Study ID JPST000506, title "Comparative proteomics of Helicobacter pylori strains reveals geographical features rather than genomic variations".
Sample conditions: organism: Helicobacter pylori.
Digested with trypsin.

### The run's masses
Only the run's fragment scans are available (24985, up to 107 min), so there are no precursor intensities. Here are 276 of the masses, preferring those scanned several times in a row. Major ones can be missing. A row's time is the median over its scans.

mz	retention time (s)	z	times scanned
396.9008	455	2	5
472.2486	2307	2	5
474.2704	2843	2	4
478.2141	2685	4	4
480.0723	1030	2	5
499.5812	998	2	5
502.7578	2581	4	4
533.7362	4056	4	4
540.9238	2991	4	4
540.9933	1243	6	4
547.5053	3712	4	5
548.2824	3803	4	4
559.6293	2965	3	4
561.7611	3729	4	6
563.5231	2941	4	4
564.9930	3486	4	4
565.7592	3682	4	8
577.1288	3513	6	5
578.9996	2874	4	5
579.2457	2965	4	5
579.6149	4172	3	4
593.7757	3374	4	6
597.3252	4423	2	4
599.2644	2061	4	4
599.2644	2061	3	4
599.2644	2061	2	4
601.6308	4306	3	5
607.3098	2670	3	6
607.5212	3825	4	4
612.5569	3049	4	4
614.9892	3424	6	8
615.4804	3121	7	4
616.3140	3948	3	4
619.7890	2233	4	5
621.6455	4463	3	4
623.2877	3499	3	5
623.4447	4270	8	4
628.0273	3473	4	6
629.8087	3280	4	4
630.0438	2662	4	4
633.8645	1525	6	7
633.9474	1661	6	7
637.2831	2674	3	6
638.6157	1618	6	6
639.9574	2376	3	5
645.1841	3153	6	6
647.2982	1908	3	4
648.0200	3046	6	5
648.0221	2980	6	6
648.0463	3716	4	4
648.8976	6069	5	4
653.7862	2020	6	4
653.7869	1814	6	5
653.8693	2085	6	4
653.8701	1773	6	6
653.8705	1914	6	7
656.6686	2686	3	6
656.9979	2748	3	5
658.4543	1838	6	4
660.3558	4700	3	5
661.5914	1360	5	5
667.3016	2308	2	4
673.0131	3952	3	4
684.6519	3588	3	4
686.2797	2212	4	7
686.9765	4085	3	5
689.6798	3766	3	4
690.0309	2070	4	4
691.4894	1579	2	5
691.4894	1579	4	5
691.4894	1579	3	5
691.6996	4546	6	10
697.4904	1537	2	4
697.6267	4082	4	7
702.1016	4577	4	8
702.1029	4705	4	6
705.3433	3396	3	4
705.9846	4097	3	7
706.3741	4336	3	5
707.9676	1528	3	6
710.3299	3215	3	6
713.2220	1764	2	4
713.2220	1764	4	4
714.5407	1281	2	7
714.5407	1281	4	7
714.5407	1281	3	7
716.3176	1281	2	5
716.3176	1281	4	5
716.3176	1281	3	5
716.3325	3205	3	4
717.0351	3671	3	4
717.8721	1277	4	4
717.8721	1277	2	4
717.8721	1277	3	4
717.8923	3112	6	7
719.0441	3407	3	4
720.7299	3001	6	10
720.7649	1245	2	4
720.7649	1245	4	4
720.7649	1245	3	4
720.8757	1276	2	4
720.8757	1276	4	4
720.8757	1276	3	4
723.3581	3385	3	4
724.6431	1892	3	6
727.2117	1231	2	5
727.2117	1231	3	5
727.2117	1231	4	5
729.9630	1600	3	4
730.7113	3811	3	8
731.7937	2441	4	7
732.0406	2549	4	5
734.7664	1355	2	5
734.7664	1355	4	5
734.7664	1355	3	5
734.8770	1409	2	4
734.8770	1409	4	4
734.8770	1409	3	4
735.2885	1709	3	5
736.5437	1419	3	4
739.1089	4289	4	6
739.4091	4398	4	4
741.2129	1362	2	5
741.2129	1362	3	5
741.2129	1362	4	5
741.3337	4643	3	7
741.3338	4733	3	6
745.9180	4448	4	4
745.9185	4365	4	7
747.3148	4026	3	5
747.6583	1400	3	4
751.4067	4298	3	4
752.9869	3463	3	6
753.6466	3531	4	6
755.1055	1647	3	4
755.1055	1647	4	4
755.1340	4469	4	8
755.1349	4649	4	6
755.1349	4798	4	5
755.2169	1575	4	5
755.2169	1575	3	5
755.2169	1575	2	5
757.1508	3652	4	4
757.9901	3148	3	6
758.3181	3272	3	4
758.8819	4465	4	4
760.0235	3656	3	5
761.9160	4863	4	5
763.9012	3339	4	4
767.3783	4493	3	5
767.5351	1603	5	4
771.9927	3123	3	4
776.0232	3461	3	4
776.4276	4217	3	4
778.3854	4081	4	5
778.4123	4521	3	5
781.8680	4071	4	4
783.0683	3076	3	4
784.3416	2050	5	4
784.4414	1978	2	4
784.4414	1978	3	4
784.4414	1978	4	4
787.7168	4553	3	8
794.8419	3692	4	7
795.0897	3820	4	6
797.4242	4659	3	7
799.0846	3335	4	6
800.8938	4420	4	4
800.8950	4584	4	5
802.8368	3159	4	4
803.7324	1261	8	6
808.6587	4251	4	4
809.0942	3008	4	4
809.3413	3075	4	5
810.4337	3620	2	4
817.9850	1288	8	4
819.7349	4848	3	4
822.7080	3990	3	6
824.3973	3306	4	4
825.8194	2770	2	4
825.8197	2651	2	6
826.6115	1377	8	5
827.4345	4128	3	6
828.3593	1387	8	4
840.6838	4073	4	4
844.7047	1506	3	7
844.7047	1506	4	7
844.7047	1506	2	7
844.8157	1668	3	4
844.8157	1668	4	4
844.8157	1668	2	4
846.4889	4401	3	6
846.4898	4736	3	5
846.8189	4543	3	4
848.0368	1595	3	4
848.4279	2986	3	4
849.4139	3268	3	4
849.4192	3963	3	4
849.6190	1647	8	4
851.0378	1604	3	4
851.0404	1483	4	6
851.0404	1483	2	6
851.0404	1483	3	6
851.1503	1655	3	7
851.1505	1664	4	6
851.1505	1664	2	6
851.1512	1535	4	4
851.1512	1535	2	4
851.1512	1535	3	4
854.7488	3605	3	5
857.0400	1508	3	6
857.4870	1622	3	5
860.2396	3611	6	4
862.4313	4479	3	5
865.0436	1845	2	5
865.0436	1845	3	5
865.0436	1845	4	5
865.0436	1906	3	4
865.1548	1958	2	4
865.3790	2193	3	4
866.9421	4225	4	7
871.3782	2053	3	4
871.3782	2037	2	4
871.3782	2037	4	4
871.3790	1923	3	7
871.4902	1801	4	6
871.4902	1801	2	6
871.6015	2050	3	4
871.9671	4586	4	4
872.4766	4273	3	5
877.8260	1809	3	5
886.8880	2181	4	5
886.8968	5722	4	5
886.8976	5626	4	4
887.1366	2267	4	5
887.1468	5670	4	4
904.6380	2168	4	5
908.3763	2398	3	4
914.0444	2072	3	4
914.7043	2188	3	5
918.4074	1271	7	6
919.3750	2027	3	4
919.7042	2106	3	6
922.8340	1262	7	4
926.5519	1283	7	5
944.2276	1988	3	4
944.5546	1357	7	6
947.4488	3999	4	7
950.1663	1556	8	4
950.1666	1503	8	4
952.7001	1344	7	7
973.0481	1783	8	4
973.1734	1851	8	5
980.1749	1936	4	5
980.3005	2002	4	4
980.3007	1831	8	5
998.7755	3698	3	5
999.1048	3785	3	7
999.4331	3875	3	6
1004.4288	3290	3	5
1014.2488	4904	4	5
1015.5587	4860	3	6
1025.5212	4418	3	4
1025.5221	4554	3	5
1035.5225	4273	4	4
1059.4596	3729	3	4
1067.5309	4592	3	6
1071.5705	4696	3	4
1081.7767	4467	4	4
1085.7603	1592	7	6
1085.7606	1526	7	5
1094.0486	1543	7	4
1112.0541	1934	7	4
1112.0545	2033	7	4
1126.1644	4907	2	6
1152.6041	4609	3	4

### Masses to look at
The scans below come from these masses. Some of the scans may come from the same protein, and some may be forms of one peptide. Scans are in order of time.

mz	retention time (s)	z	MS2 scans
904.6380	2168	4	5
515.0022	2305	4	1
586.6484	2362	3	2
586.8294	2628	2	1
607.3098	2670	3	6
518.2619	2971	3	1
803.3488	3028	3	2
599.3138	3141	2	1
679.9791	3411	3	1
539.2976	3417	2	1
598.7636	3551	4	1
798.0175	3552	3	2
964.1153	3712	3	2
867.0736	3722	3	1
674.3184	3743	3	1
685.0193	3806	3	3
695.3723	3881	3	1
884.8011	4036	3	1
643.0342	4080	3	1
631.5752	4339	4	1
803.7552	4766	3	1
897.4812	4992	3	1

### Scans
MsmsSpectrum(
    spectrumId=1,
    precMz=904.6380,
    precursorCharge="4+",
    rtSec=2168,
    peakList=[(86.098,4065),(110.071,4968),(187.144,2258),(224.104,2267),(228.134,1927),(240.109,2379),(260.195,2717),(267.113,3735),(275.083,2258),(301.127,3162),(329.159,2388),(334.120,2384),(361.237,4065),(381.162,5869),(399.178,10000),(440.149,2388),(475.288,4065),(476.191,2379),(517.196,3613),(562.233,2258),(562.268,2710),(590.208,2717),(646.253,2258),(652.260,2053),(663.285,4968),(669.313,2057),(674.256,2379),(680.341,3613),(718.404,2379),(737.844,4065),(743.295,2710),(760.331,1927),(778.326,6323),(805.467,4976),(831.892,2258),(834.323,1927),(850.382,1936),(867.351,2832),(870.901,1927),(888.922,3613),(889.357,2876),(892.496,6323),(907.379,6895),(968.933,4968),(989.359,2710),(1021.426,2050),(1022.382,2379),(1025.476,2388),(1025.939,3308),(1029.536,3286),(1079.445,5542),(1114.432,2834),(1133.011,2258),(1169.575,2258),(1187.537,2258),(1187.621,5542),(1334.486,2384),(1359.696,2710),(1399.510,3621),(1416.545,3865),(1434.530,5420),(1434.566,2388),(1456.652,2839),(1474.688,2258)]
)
Potential peptides:
1. DFHYTDENGNGTTINCGGSTNSNGTHSSNGTNTLK 0.90
Annotation: immonium L/I at 86.098, immonium H at 110.071, y2 at 260.195, NCG internal at 275.083, y3 at 361.237, b6-H2O++ at 381.162, y4 at 475.288, HYTD internal at 517.196, b5-H2O at 646.253, y18++ at 888.922, y20++ at 968.933, b8 at 1022.382, y21++ at 1025.939, b9 at 1079.445, y23++ at 1133.011, b12-NH3 at 1334.486, b13-H2O at 1434.566

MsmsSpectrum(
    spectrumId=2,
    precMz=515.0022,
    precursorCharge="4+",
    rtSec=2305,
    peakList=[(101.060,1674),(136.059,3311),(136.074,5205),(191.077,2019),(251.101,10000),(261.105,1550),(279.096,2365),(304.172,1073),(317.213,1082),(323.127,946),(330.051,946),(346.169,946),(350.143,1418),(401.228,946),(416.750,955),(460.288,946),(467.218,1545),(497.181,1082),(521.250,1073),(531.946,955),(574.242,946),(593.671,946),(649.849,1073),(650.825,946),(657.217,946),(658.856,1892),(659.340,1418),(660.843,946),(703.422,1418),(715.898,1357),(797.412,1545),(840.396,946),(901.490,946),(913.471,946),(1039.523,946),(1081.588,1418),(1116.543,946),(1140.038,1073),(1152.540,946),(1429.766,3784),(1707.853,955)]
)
Potential peptides:
1. DYADYLEQNNKKDELAK 0.90
Annotation: immonium Y at 136.074, a2 at 251.101, b2 at 279.096, b3 at 350.143, y4 at 460.288, y11-H2O++ at 649.849, y11++ at 658.856, y6 at 703.422, y12 at 1429.766, y14 at 1707.853

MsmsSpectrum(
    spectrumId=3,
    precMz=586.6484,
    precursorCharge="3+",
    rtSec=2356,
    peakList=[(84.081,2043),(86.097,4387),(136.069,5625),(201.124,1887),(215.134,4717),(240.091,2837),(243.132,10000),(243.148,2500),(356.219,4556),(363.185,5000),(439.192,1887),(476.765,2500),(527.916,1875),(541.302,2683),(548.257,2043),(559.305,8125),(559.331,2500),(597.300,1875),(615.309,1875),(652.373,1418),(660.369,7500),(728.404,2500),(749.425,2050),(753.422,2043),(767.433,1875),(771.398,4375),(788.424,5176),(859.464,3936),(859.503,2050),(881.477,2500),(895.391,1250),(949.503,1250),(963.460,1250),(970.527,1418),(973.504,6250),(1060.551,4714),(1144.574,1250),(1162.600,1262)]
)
Potential peptides:
1. IEIIQTSNAQTPVTDK 0.60
2. IEILQTSNAQTPVTDK 0.35
Annotation (first sequence): immonium K-NH3 at 84.081, immonium L/I at 86.097, VT internal at 201.124, a2 at 215.134, b2 at 243.132, b3 at 356.219, y3 at 363.185, y5-H2O at 541.302, y5 at 559.305, y6 at 660.369, y14-H2O++ at 749.425, b7-H2O at 767.433, y7-NH3 at 771.398, y7 at 788.424, y8 at 859.464, b8-H2O at 881.477, b9 at 970.527, y9 at 973.504, y10 at 1060.551, y11-NH3 at 1144.574

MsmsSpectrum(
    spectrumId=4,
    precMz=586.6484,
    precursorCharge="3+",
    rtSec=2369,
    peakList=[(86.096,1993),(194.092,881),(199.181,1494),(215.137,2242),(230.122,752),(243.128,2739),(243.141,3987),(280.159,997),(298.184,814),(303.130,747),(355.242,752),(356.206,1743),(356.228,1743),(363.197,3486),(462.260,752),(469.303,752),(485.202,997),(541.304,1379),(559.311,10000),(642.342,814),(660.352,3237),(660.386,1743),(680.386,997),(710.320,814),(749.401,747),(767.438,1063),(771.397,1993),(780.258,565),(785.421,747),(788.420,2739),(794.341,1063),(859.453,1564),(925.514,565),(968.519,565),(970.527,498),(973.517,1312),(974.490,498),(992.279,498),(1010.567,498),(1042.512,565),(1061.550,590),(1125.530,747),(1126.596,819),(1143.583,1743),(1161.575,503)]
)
Potential peptides:
1. IEIIQTSNAQTPVTDK 0.60
2. IEILQTSNAQTPVTDK 0.35
Annotation (first sequence): immonium L/I at 86.096, a2 at 215.137, b2 at 243.128, y5++ at 280.159, TSN internal at 303.130, b3 at 356.228, y3 at 363.197, y4 at 462.260, b4 at 469.303, y5-H2O at 541.304, y5 at 559.311, y6-H2O at 642.342, y6 at 660.352, b6-H2O at 680.386, y14-H2O++ at 749.401, b7-H2O at 767.438, y7-NH3 at 771.397, b7 at 785.421, y7 at 788.420, y8 at 859.453, b9 at 970.527, y9 at 973.517, y10-H2O at 1042.512, y11-H2O at 1143.583, y11 at 1161.575

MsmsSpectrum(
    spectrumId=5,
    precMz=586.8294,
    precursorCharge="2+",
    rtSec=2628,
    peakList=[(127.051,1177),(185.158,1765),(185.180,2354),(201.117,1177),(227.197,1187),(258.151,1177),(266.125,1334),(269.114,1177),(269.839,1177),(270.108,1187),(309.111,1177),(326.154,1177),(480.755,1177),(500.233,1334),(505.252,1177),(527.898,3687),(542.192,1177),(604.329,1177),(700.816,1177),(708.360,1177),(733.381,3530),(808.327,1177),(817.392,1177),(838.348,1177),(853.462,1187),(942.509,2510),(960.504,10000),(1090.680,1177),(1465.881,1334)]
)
Potential peptides:
1. VLNIESELQK 0.90
Annotation: a2 at 185.158, y2-NH3 at 258.151, y8++ at 480.755, y5 at 604.329, y6 at 733.381, y8-H2O at 942.509, y8 at 960.504

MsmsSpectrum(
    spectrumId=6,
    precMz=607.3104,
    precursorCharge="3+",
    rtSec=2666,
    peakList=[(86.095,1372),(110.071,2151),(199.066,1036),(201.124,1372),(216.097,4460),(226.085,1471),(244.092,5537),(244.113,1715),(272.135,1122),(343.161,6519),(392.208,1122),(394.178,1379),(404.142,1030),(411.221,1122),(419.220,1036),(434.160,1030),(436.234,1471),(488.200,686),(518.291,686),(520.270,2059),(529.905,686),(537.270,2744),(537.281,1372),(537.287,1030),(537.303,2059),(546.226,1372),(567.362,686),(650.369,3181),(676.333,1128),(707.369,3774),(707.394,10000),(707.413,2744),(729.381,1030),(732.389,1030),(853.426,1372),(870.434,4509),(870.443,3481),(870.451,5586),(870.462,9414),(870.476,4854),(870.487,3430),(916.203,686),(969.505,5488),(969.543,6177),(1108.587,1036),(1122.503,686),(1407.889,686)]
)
Potential peptides:
1. NEMLIRIY[+79.9663]GIAFATK 0.90
Annotation: immonium L/I at 86.095, a2 at 216.097, b2-H2O at 226.085, b2 at 244.092, b4 at 488.200, y5-NH3 at 520.270, y5 at 537.303, y6 at 650.369, y7 at 707.413, y14++ at 853.426, b7 at 870.487

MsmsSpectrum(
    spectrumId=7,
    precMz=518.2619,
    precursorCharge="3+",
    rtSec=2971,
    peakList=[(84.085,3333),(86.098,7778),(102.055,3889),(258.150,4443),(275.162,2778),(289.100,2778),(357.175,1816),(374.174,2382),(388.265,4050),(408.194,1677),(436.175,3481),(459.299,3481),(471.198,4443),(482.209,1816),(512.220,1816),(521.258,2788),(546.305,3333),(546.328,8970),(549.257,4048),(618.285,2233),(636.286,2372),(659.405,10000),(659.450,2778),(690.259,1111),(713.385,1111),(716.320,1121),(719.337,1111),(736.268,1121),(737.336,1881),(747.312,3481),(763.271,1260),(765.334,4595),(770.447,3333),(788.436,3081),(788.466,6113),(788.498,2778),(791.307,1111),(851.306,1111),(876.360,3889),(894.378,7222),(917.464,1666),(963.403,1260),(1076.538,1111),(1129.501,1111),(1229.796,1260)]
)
Potential peptides:
1. IC[+57.0215]GAFSEEISAIQK 0.50
2. LC[+57.0215]GAFSEEISAIQK 0.50
Annotation (first sequence): immonium K-NH3 at 84.085, immonium L/I at 86.098, immonium E at 102.055, y2-NH3 at 258.150, C[+57.0215]GA internal at 289.100, y3 at 388.265, C[+57.0215]GAF internal at 436.175, y4 at 459.299, a5 at 521.258, y5 at 546.328, b5 at 549.257, b6-H2O at 618.285, b6 at 636.286, y6 at 659.405, a7 at 737.336, b7-H2O at 747.312, b7 at 765.334, y7-H2O at 770.447, y7 at 788.466, b8-H2O at 876.360, b8 at 894.378

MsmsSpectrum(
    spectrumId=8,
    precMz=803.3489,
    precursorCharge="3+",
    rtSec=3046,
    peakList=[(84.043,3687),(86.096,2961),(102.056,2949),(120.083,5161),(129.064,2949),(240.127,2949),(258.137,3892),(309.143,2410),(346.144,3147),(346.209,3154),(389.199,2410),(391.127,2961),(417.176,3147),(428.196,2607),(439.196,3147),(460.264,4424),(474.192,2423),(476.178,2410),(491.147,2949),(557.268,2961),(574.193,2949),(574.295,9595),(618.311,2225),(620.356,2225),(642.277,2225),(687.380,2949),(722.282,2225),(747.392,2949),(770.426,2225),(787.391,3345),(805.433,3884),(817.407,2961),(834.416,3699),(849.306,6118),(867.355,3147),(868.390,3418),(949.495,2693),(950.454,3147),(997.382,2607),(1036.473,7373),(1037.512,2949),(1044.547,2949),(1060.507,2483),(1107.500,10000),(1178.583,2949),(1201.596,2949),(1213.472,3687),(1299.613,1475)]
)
Potential peptides:
1. NSC[+57.0215]ETFGAEFSAASDM[+15.9949]INNAQK 0.45
2. NSC[+57.0215]ETFGAEFSAASDM[+15.9949]LNNAQK 0.45
Annotation (first sequence): immonium E-H2O at 84.043, immonium L/I at 86.096, immonium E at 102.056, immonium F at 120.083, GA internal at 129.064, y2-NH3 at 258.137, y3 at 346.209, C[+57.0215]ET internal at 391.127, NNAQ internal at 428.196, y4 at 460.264, b4 at 491.147, y5-NH3 at 557.268, b5-H2O at 574.193, y5 at 574.295, y6 at 687.380, y7-CH4SO at 770.426, y7-NH3 at 817.407, y7 at 834.416, b8-H2O at 849.306, b8 at 867.355, y18-H2O++ at 950.454, y9 at 1036.473, y10 at 1107.500, y11 at 1178.583, y12-CH4SO at 1201.596, b11-NH3 at 1213.472

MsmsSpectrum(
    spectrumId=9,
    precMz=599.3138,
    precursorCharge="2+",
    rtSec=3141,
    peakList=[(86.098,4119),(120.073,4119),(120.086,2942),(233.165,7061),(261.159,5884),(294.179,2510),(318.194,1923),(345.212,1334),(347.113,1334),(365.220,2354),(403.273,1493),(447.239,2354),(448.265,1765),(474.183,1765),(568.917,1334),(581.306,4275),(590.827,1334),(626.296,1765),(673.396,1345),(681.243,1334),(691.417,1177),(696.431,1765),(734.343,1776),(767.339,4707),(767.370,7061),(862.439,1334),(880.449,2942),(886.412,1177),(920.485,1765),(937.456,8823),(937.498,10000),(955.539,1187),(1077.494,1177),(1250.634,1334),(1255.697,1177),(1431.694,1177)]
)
Potential peptides:
1. FLGLGESEAFK 0.99
Annotation: immonium L/I at 86.098, a1 at 120.086, a2 at 233.165, b2 at 261.159, y2 at 294.179, b3 at 318.194, y3 at 365.220, y5 at 581.306, y7 at 767.370, y8-H2O at 862.439, y8 at 880.449, b9-H2O at 886.412, y9 at 937.456

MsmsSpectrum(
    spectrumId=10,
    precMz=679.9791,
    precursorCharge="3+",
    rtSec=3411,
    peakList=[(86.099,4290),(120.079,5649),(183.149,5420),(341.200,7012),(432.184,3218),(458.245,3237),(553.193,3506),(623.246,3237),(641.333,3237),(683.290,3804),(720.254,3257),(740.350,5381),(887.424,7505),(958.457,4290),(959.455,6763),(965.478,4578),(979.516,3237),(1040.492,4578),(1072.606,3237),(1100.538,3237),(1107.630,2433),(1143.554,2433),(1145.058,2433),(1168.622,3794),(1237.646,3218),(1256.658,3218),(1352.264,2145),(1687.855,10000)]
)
Potential peptides:
1. DSM[+15.9949]GDFLSPIAFDFHHGK picked at isotope +1 0.90
Annotation: immonium L/I at 86.099, immonium F at 120.079, y3 at 341.200, y6 at 740.350, y7 at 887.424, y8 at 958.457, y8 13C at 959.455, y10 at 1168.622, y11-H2O at 1237.646, y15 at 1687.855

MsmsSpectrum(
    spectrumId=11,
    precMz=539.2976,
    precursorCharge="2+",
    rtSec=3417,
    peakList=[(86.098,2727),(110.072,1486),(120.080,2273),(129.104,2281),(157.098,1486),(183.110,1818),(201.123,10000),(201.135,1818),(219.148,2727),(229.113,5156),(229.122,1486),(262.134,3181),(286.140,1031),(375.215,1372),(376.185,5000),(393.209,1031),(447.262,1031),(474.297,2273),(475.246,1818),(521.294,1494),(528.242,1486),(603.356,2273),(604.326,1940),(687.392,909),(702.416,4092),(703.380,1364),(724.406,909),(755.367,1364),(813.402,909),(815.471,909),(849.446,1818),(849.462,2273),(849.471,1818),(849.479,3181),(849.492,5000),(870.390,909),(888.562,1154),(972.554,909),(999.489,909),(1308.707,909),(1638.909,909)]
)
Potential peptides:
1. DIFVEVLDK 0.99
Annotation: immonium L/I at 86.098, immonium F at 120.080, y1-H2O at 129.104, a2 at 201.123, b2 at 229.122, y2 at 262.134, y3 at 375.215, b3 at 376.185, a4 at 447.262, y4 at 474.297, b4 at 475.246, y5 at 603.356, y6 at 702.416, b6 at 703.380, y7 at 849.471

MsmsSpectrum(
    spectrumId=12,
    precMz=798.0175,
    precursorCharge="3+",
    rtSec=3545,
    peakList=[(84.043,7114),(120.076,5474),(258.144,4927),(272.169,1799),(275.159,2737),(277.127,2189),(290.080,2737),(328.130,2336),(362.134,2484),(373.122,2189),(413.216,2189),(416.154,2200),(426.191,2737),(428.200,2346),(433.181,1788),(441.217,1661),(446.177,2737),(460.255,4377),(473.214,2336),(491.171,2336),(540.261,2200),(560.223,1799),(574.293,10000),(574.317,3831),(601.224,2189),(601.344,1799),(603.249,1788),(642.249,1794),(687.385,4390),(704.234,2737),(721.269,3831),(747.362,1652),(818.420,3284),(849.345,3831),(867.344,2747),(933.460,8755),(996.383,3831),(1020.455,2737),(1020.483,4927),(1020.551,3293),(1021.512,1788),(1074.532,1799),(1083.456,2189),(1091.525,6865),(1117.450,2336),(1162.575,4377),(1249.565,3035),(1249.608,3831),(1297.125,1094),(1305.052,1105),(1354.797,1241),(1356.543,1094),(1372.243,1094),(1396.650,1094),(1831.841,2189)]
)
Potential peptides:
1. NSC[+57.0215]ETFGAEFSAASDMINNAQK 0.50
2. NSC[+57.0215]ETFGAEFSAASDMLNNAQK 0.50
Annotation (first sequence): immonium E-H2O at 84.043, y2-NH3 at 258.144, C[+57.0215]E internal at 290.080, INNA internal at 413.216, y4 at 460.255, b4 at 491.171, y5 at 574.293, y6 at 687.385, b6-H2O at 721.269, y7 at 818.420, b8-H2O at 849.345, b8 at 867.344, y8 at 933.460, b9 at 996.383, y9 at 1020.483, y10-NH3 at 1074.532, y10 at 1091.525, y11 at 1162.575, y12 at 1249.565, y13 at 1396.650

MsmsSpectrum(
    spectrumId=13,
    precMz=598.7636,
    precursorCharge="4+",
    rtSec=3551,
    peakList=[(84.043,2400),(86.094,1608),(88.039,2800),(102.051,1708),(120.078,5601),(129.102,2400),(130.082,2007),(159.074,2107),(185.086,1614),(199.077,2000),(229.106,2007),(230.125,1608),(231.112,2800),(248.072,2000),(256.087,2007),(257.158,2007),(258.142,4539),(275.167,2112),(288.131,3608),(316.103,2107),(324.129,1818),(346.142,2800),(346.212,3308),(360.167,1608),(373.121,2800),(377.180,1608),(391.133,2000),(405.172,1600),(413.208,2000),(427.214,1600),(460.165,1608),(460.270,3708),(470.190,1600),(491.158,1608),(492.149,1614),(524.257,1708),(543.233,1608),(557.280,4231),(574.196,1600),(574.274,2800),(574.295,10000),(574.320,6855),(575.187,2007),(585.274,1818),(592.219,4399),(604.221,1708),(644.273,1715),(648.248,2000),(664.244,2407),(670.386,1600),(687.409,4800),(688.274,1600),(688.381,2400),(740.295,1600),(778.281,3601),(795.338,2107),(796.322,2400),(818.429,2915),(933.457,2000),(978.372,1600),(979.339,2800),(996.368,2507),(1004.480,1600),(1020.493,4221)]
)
Potential peptides:
1. NSC[+57.0215]ETFGAEFSAASDMINNAQK 0.45
2. NSC[+57.0215]ETFGAEFSAASDMLNNAQK 0.45
Annotation (first sequence): immonium E-H2O at 84.043, immonium L/I at 86.094, immonium D at 88.039, y1-H2O at 129.102, y1-NH3 at 130.082, y2-NH3 at 258.142, y2 at 275.167, y3 at 346.212, DMI internal at 360.167, C[+57.0215]ET-H2O internal at 373.121, TFGA internal at 377.180, C[+57.0215]ET internal at 391.133, y4 at 460.270, b4 at 491.158, y5-NH3 at 557.280, b5-H2O at 574.196, y5 at 574.295, b5-NH3 at 575.187, b5 at 592.219, y6 at 687.409, b7-H2O at 778.281, b7 at 796.322, y7 at 818.429, y8 at 933.457, b9-H2O at 978.372, b9-NH3 at 979.339, b9 at 996.368, y9 at 1020.493

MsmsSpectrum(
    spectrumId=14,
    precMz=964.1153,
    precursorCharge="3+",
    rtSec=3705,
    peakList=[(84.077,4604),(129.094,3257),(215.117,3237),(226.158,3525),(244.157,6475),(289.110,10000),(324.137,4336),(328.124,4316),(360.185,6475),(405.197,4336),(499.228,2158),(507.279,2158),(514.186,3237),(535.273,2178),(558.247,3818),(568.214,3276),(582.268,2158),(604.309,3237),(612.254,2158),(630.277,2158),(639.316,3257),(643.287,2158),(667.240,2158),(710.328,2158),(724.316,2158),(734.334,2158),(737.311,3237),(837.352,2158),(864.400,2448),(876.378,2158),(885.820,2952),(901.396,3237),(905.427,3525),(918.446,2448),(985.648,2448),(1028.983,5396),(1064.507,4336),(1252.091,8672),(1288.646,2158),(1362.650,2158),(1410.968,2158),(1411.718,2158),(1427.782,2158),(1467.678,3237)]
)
Potential peptides:
1. SSGGVFNNAAQIYNHDFYWDC[+57.0215]LSPK 0.90
Annotation: y2-H2O at 226.158, y2 at 244.157, b4 at 289.110, y6++ at 360.185, b6 at 535.273, y5 at 604.309, DFYW internal at 612.254, y11++ at 734.334, y13-NH3++ at 864.400, b10 at 905.427, y16++ at 1028.983, y17++ at 1064.507, y20++ at 1252.091, y11 at 1467.678

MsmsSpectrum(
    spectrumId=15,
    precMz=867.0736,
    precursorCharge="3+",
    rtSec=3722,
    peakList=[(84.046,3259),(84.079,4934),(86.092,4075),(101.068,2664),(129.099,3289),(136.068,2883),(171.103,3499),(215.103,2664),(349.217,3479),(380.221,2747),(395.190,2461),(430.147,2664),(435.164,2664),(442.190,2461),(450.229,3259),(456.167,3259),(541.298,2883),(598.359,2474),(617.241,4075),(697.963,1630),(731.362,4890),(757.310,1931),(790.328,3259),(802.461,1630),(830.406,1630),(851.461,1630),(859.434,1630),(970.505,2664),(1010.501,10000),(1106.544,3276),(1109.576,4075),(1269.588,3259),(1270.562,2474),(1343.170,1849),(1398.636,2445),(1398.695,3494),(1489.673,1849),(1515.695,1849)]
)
Potential peptides:
1. GLQLEC[+57.0215]INC[+57.0215]LEC[+57.0215]VDAC[+57.0215]TITMAK 0.90
Annotation: immonium E-H2O at 84.046, y2-NH3++ at 101.068, y4 at 450.229, b5 at 541.298, y9 at 1010.501, y10 at 1109.576, y11 at 1269.588, y12 at 1398.636

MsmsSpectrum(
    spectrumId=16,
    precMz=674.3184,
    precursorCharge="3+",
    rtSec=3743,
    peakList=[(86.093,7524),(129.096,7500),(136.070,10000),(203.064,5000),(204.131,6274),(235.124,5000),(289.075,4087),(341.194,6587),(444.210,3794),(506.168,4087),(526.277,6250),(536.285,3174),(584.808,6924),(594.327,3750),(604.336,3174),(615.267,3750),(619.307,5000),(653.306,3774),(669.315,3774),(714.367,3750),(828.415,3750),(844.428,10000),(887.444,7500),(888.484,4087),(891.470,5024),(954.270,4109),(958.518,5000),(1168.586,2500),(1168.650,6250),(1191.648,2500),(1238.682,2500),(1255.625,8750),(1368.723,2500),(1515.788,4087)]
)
Potential peptides:
1. DSMGDFLSPIAFDFHHGK 0.99
Annotation: b2 at 203.064, y2 at 204.131, y3 at 341.194, y7++ at 444.210, b5 at 506.168, y9++ at 536.285, y10++ at 584.808, y11-H2O++ at 619.307, y15++ at 844.428, y7 at 887.444, y10 at 1168.586, y11 at 1255.625, y12 at 1368.723, y13 at 1515.788

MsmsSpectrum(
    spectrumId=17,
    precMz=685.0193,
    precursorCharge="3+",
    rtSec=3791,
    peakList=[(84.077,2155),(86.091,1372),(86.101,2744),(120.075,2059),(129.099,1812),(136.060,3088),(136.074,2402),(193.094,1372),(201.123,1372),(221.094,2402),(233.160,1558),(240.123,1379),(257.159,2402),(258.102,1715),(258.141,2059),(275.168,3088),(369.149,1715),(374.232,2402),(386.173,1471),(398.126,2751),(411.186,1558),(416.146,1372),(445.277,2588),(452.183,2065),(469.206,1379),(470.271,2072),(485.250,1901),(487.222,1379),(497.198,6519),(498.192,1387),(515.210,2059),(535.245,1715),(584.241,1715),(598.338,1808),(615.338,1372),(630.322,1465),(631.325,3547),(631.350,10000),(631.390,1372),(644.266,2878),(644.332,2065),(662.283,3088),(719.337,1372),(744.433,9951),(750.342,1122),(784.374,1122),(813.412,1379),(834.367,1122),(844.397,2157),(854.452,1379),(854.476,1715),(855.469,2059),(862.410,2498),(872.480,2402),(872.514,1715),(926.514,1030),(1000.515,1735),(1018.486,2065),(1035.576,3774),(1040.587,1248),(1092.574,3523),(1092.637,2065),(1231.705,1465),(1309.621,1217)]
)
Potential peptides:
1. EDNGVFLSVGYQIGEAVQK 0.99
Annotation: immonium Y at 136.074, LS internal at 201.123, GY internal at 221.094, y2-H2O at 257.159, y2-NH3 at 258.141, y2 at 275.168, y3 at 374.232, DNGV internal at 386.173, b4-H2O at 398.126, b4 at 416.146, y4 at 445.277, a5 at 487.222, b5-H2O at 497.198, b5-NH3 at 498.192, b5 at 515.210, y12-NH3++ at 631.325, y6 at 631.350, b6-H2O at 644.266, b6 at 662.283, y7 at 744.433, b8-H2O at 844.397, y8-H2O at 854.476, y8-NH3 at 855.469, b8 at 862.410, y8 at 872.480, b10 at 1018.486, y9 at 1035.576, y10 at 1092.574, b12 at 1309.621

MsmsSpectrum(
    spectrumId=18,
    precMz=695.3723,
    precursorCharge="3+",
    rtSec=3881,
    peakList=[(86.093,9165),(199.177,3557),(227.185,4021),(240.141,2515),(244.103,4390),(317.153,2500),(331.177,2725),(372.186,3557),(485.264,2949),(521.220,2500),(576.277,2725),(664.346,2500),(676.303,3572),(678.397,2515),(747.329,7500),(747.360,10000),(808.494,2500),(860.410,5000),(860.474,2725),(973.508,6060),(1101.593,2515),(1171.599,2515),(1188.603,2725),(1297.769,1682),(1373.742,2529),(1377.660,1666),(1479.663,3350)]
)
Potential peptides:
1. LIEELIANSQLIANEEER 0.90
Annotation: a1 at 86.093, a2 at 199.177, b2 at 227.185, IEE internal at 372.186, b4 at 485.264, y5 at 676.303, y6 at 747.329, y7 at 860.410, y8 at 973.508, y9 at 1101.593, y10-NH3 at 1171.599, y10 at 1188.603

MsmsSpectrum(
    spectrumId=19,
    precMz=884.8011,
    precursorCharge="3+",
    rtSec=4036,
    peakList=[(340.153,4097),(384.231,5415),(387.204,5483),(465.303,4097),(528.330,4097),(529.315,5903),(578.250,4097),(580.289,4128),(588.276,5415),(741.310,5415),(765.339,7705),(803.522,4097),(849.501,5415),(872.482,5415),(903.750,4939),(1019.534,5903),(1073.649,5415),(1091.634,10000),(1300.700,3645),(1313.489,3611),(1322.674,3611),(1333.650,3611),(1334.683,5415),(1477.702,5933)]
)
Potential peptides:
1. KAELSSQQFQGEVQELAIEEFLK picked at isotope +1 0.80
2. KAELSSQQFQGEVQ[+0.9840]ELAIEEFLK 0.05
Annotation (first sequence): b5 at 529.315, y7 at 849.501, b8 at 872.482, b9 at 1019.534, y9-H2O at 1073.649, y9 at 1091.634, b12 at 1333.650

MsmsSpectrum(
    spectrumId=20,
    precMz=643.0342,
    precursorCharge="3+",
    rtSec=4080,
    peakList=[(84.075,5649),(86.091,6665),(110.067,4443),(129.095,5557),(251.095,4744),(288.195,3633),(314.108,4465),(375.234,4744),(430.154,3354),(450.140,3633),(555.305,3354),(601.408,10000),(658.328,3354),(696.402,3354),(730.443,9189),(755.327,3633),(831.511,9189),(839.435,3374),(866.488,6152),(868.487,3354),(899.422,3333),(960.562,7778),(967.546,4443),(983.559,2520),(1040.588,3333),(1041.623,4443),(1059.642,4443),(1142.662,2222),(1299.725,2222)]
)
Potential peptides:
1. ILVLGNEEVETEILSIR 0.90
Annotation: y2 at 288.195, y3 at 375.234, GNEE internal at 430.154, y5 at 601.408, y6 at 730.443, y7 at 831.511, b8 at 868.487, y8 at 960.562, b9 at 967.546, y9-H2O at 1041.623, y9 at 1059.642, y11-H2O at 1299.725

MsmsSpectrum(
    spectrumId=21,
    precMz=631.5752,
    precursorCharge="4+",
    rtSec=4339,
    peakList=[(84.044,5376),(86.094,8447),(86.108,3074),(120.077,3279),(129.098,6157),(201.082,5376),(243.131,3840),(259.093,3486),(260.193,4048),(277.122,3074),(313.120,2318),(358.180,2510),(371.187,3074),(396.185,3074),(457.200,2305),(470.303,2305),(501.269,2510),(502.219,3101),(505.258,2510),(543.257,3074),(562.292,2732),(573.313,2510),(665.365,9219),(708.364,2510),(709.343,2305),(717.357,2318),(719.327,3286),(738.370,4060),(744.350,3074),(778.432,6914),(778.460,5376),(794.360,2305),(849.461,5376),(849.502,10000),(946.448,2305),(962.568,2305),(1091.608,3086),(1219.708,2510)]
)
Potential peptides:
1. AELSSQQFQGEVQELAIEEFLK 0.90
Annotation: immonium E-H2O at 84.044, immonium L/I at 86.094, b2 at 201.082, y2 at 260.193, QEL internal at 371.187, y5 at 665.365, b7 at 744.350, y6 at 778.432, y7 at 849.461, y8 at 962.568, y9 at 1091.608

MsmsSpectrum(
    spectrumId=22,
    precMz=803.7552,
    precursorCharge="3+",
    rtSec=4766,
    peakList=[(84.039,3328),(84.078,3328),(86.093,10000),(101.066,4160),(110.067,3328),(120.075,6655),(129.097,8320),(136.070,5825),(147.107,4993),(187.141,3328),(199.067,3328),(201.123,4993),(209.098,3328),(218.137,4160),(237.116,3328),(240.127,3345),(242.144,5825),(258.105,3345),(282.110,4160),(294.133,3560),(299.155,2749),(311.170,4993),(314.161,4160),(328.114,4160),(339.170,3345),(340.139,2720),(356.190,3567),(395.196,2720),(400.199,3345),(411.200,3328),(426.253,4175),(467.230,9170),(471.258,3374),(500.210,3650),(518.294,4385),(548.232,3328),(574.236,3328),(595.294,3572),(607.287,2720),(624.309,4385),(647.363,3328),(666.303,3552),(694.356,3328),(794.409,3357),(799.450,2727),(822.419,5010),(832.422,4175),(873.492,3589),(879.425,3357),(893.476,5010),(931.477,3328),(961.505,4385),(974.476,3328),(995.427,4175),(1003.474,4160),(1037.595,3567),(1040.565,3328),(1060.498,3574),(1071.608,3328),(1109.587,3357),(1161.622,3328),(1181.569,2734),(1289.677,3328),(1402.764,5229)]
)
Potential peptides:
1. [-17.0265]-QNIQLNQALIESLENAQGLMAK 0.90
Annotation: y2-NH3++ at 101.066, y1 at 147.107, y2-NH3 at 201.123, a3 at 311.170, b3 at 339.170, b4 at 467.230, y6 at 647.363, b6 at 694.356, y15++ at 794.409, b7 at 822.419, y8 at 832.422, b8 at 893.476, y9 at 961.505, y11 at 1161.622

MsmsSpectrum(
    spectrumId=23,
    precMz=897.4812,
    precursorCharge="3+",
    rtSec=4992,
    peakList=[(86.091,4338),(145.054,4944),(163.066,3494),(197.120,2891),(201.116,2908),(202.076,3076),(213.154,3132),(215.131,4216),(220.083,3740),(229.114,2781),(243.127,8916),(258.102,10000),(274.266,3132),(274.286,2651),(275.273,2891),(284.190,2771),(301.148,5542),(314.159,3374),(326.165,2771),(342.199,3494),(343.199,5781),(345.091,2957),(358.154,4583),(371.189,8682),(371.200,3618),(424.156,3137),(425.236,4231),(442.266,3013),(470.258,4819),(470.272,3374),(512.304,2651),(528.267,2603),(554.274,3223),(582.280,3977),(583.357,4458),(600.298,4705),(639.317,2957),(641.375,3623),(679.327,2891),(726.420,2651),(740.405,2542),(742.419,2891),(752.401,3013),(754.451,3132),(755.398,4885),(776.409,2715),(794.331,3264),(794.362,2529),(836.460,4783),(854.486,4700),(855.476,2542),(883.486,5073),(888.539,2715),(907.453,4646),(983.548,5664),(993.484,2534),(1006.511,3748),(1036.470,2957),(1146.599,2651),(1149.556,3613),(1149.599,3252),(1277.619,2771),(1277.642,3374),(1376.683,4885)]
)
Potential peptides:
1. GAEIVLDGVEYMVLELEDILGIVGSG 0.90
Annotation: y2 at 163.066, y3-H2O at 202.076, b3 at 258.102, y4-H2O at 301.148, EIV internal at 342.199, a4 at 343.199, b4 at 371.189, EYM internal at 424.156, a5 at 442.266, b5 at 470.258, b6 at 583.357, b8 at 755.398, b9-H2O at 836.460, b9 at 854.486, b9 13C at 855.476, b10 at 983.548, b11 at 1146.599, b12 at 1277.619, b13 at 1376.683

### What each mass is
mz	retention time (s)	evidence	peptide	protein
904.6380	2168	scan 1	DFHYTDENGNGTTINCGGSTNSNGTHSSNGTNTLK	a variant or close relative of hopQ
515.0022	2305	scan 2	DYADYLEQNNKKDELAK	ABC transporter substrate-binding protein (A0A7K1NYG6)
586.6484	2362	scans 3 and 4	IEIIQTSNAQTPVTDK (I or L uncertain)	sodB
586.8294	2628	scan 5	VLNIESELQK	clpB
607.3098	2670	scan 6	NEMLIRIY[+79.9663]GIAFATK	thrS
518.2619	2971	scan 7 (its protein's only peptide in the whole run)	IC[+57.0215]GAFSEEISAIQK (I or L uncertain)	babB (rests on one peptide)
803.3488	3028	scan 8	NSC[+57.0215]ETFGAEFSAASDM[+15.9949]INNAQK (I or L uncertain)	hopQ
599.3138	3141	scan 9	FLGLGESEAFK	acnB
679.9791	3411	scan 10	DSM[+15.9949]GDFLSPIAFDFHHGK picked at isotope +1	a variant or close relative of sodB
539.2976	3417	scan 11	DIFVEVLDK	thrS
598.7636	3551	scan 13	NSC[+57.0215]ETFGAEFSAASDMINNAQK (I or L uncertain)	hopQ
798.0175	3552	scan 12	NSC[+57.0215]ETFGAEFSAASDMINNAQK (I or L uncertain)	hopQ
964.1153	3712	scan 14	SSGGVFNNAAQIYNHDFYWDC[+57.0215]LSPK	sodB
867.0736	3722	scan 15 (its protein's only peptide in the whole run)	GLQLEC[+57.0215]INC[+57.0215]LEC[+57.0215]VDAC[+57.0215]TITMAK	ccoG (rests on one peptide)
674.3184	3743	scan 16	DSMGDFLSPIAFDFHHGK	a variant or close relative of sodB
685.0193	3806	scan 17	EDNGVFLSVGYQIGEAVQK	hopQ
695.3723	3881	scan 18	LIEELIANSQLIANEEER	cagDelta
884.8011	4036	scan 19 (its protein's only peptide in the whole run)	KAELSSQQFQGEVQELAIEEFLK picked at isotope +1 (uncertain)	DUF2130 domain-containing protein (A0A7K1P1I7) (rests on one peptide)
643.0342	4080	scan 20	ILVLGNEEVETEILSIR	thrS
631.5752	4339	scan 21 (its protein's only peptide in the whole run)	AELSSQQFQGEVQELAIEEFLK	DUF2130 domain-containing protein (A0A7K1P1I7) (rests on one peptide)
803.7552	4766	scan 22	[-17.0265]-QNIQLNQALIESLENAQGLMAK	clpB (or a close relative)
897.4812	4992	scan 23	GAEIVLDGVEYMVLELEDILGIVGSG	a variant or close relative of groES

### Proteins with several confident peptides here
- Scans 1, 8, 12, 13 and 17: 3 peptides of HopQ (hopQ, Q3KRW9) or of its close relatives.
- Scans 3, 4, 10, 14 and 16: 3 peptides of Superoxide dismutase [Fe] (sodB, P43312) or of its close relatives.
- Scans 5 and 22: 2 peptides of Chaperone protein ClpB (clpB, P71404). These scans cover residues 81-102 and 559-568 of its 856 residues. 1 of the peptides could also come from a close relative.
- Scans 6, 11 and 20: 3 peptides of Threonine--tRNA ligase (thrS, P56071). These scans cover residues 187-201, 541-549 and 568-584 of its 612 residues.
- Scans 19 and 21: 2 peptides of DUF2130 domain-containing protein (F7218_06250, A0A7K1P1I7). These scans cover residues 203-225 of its 433 residues.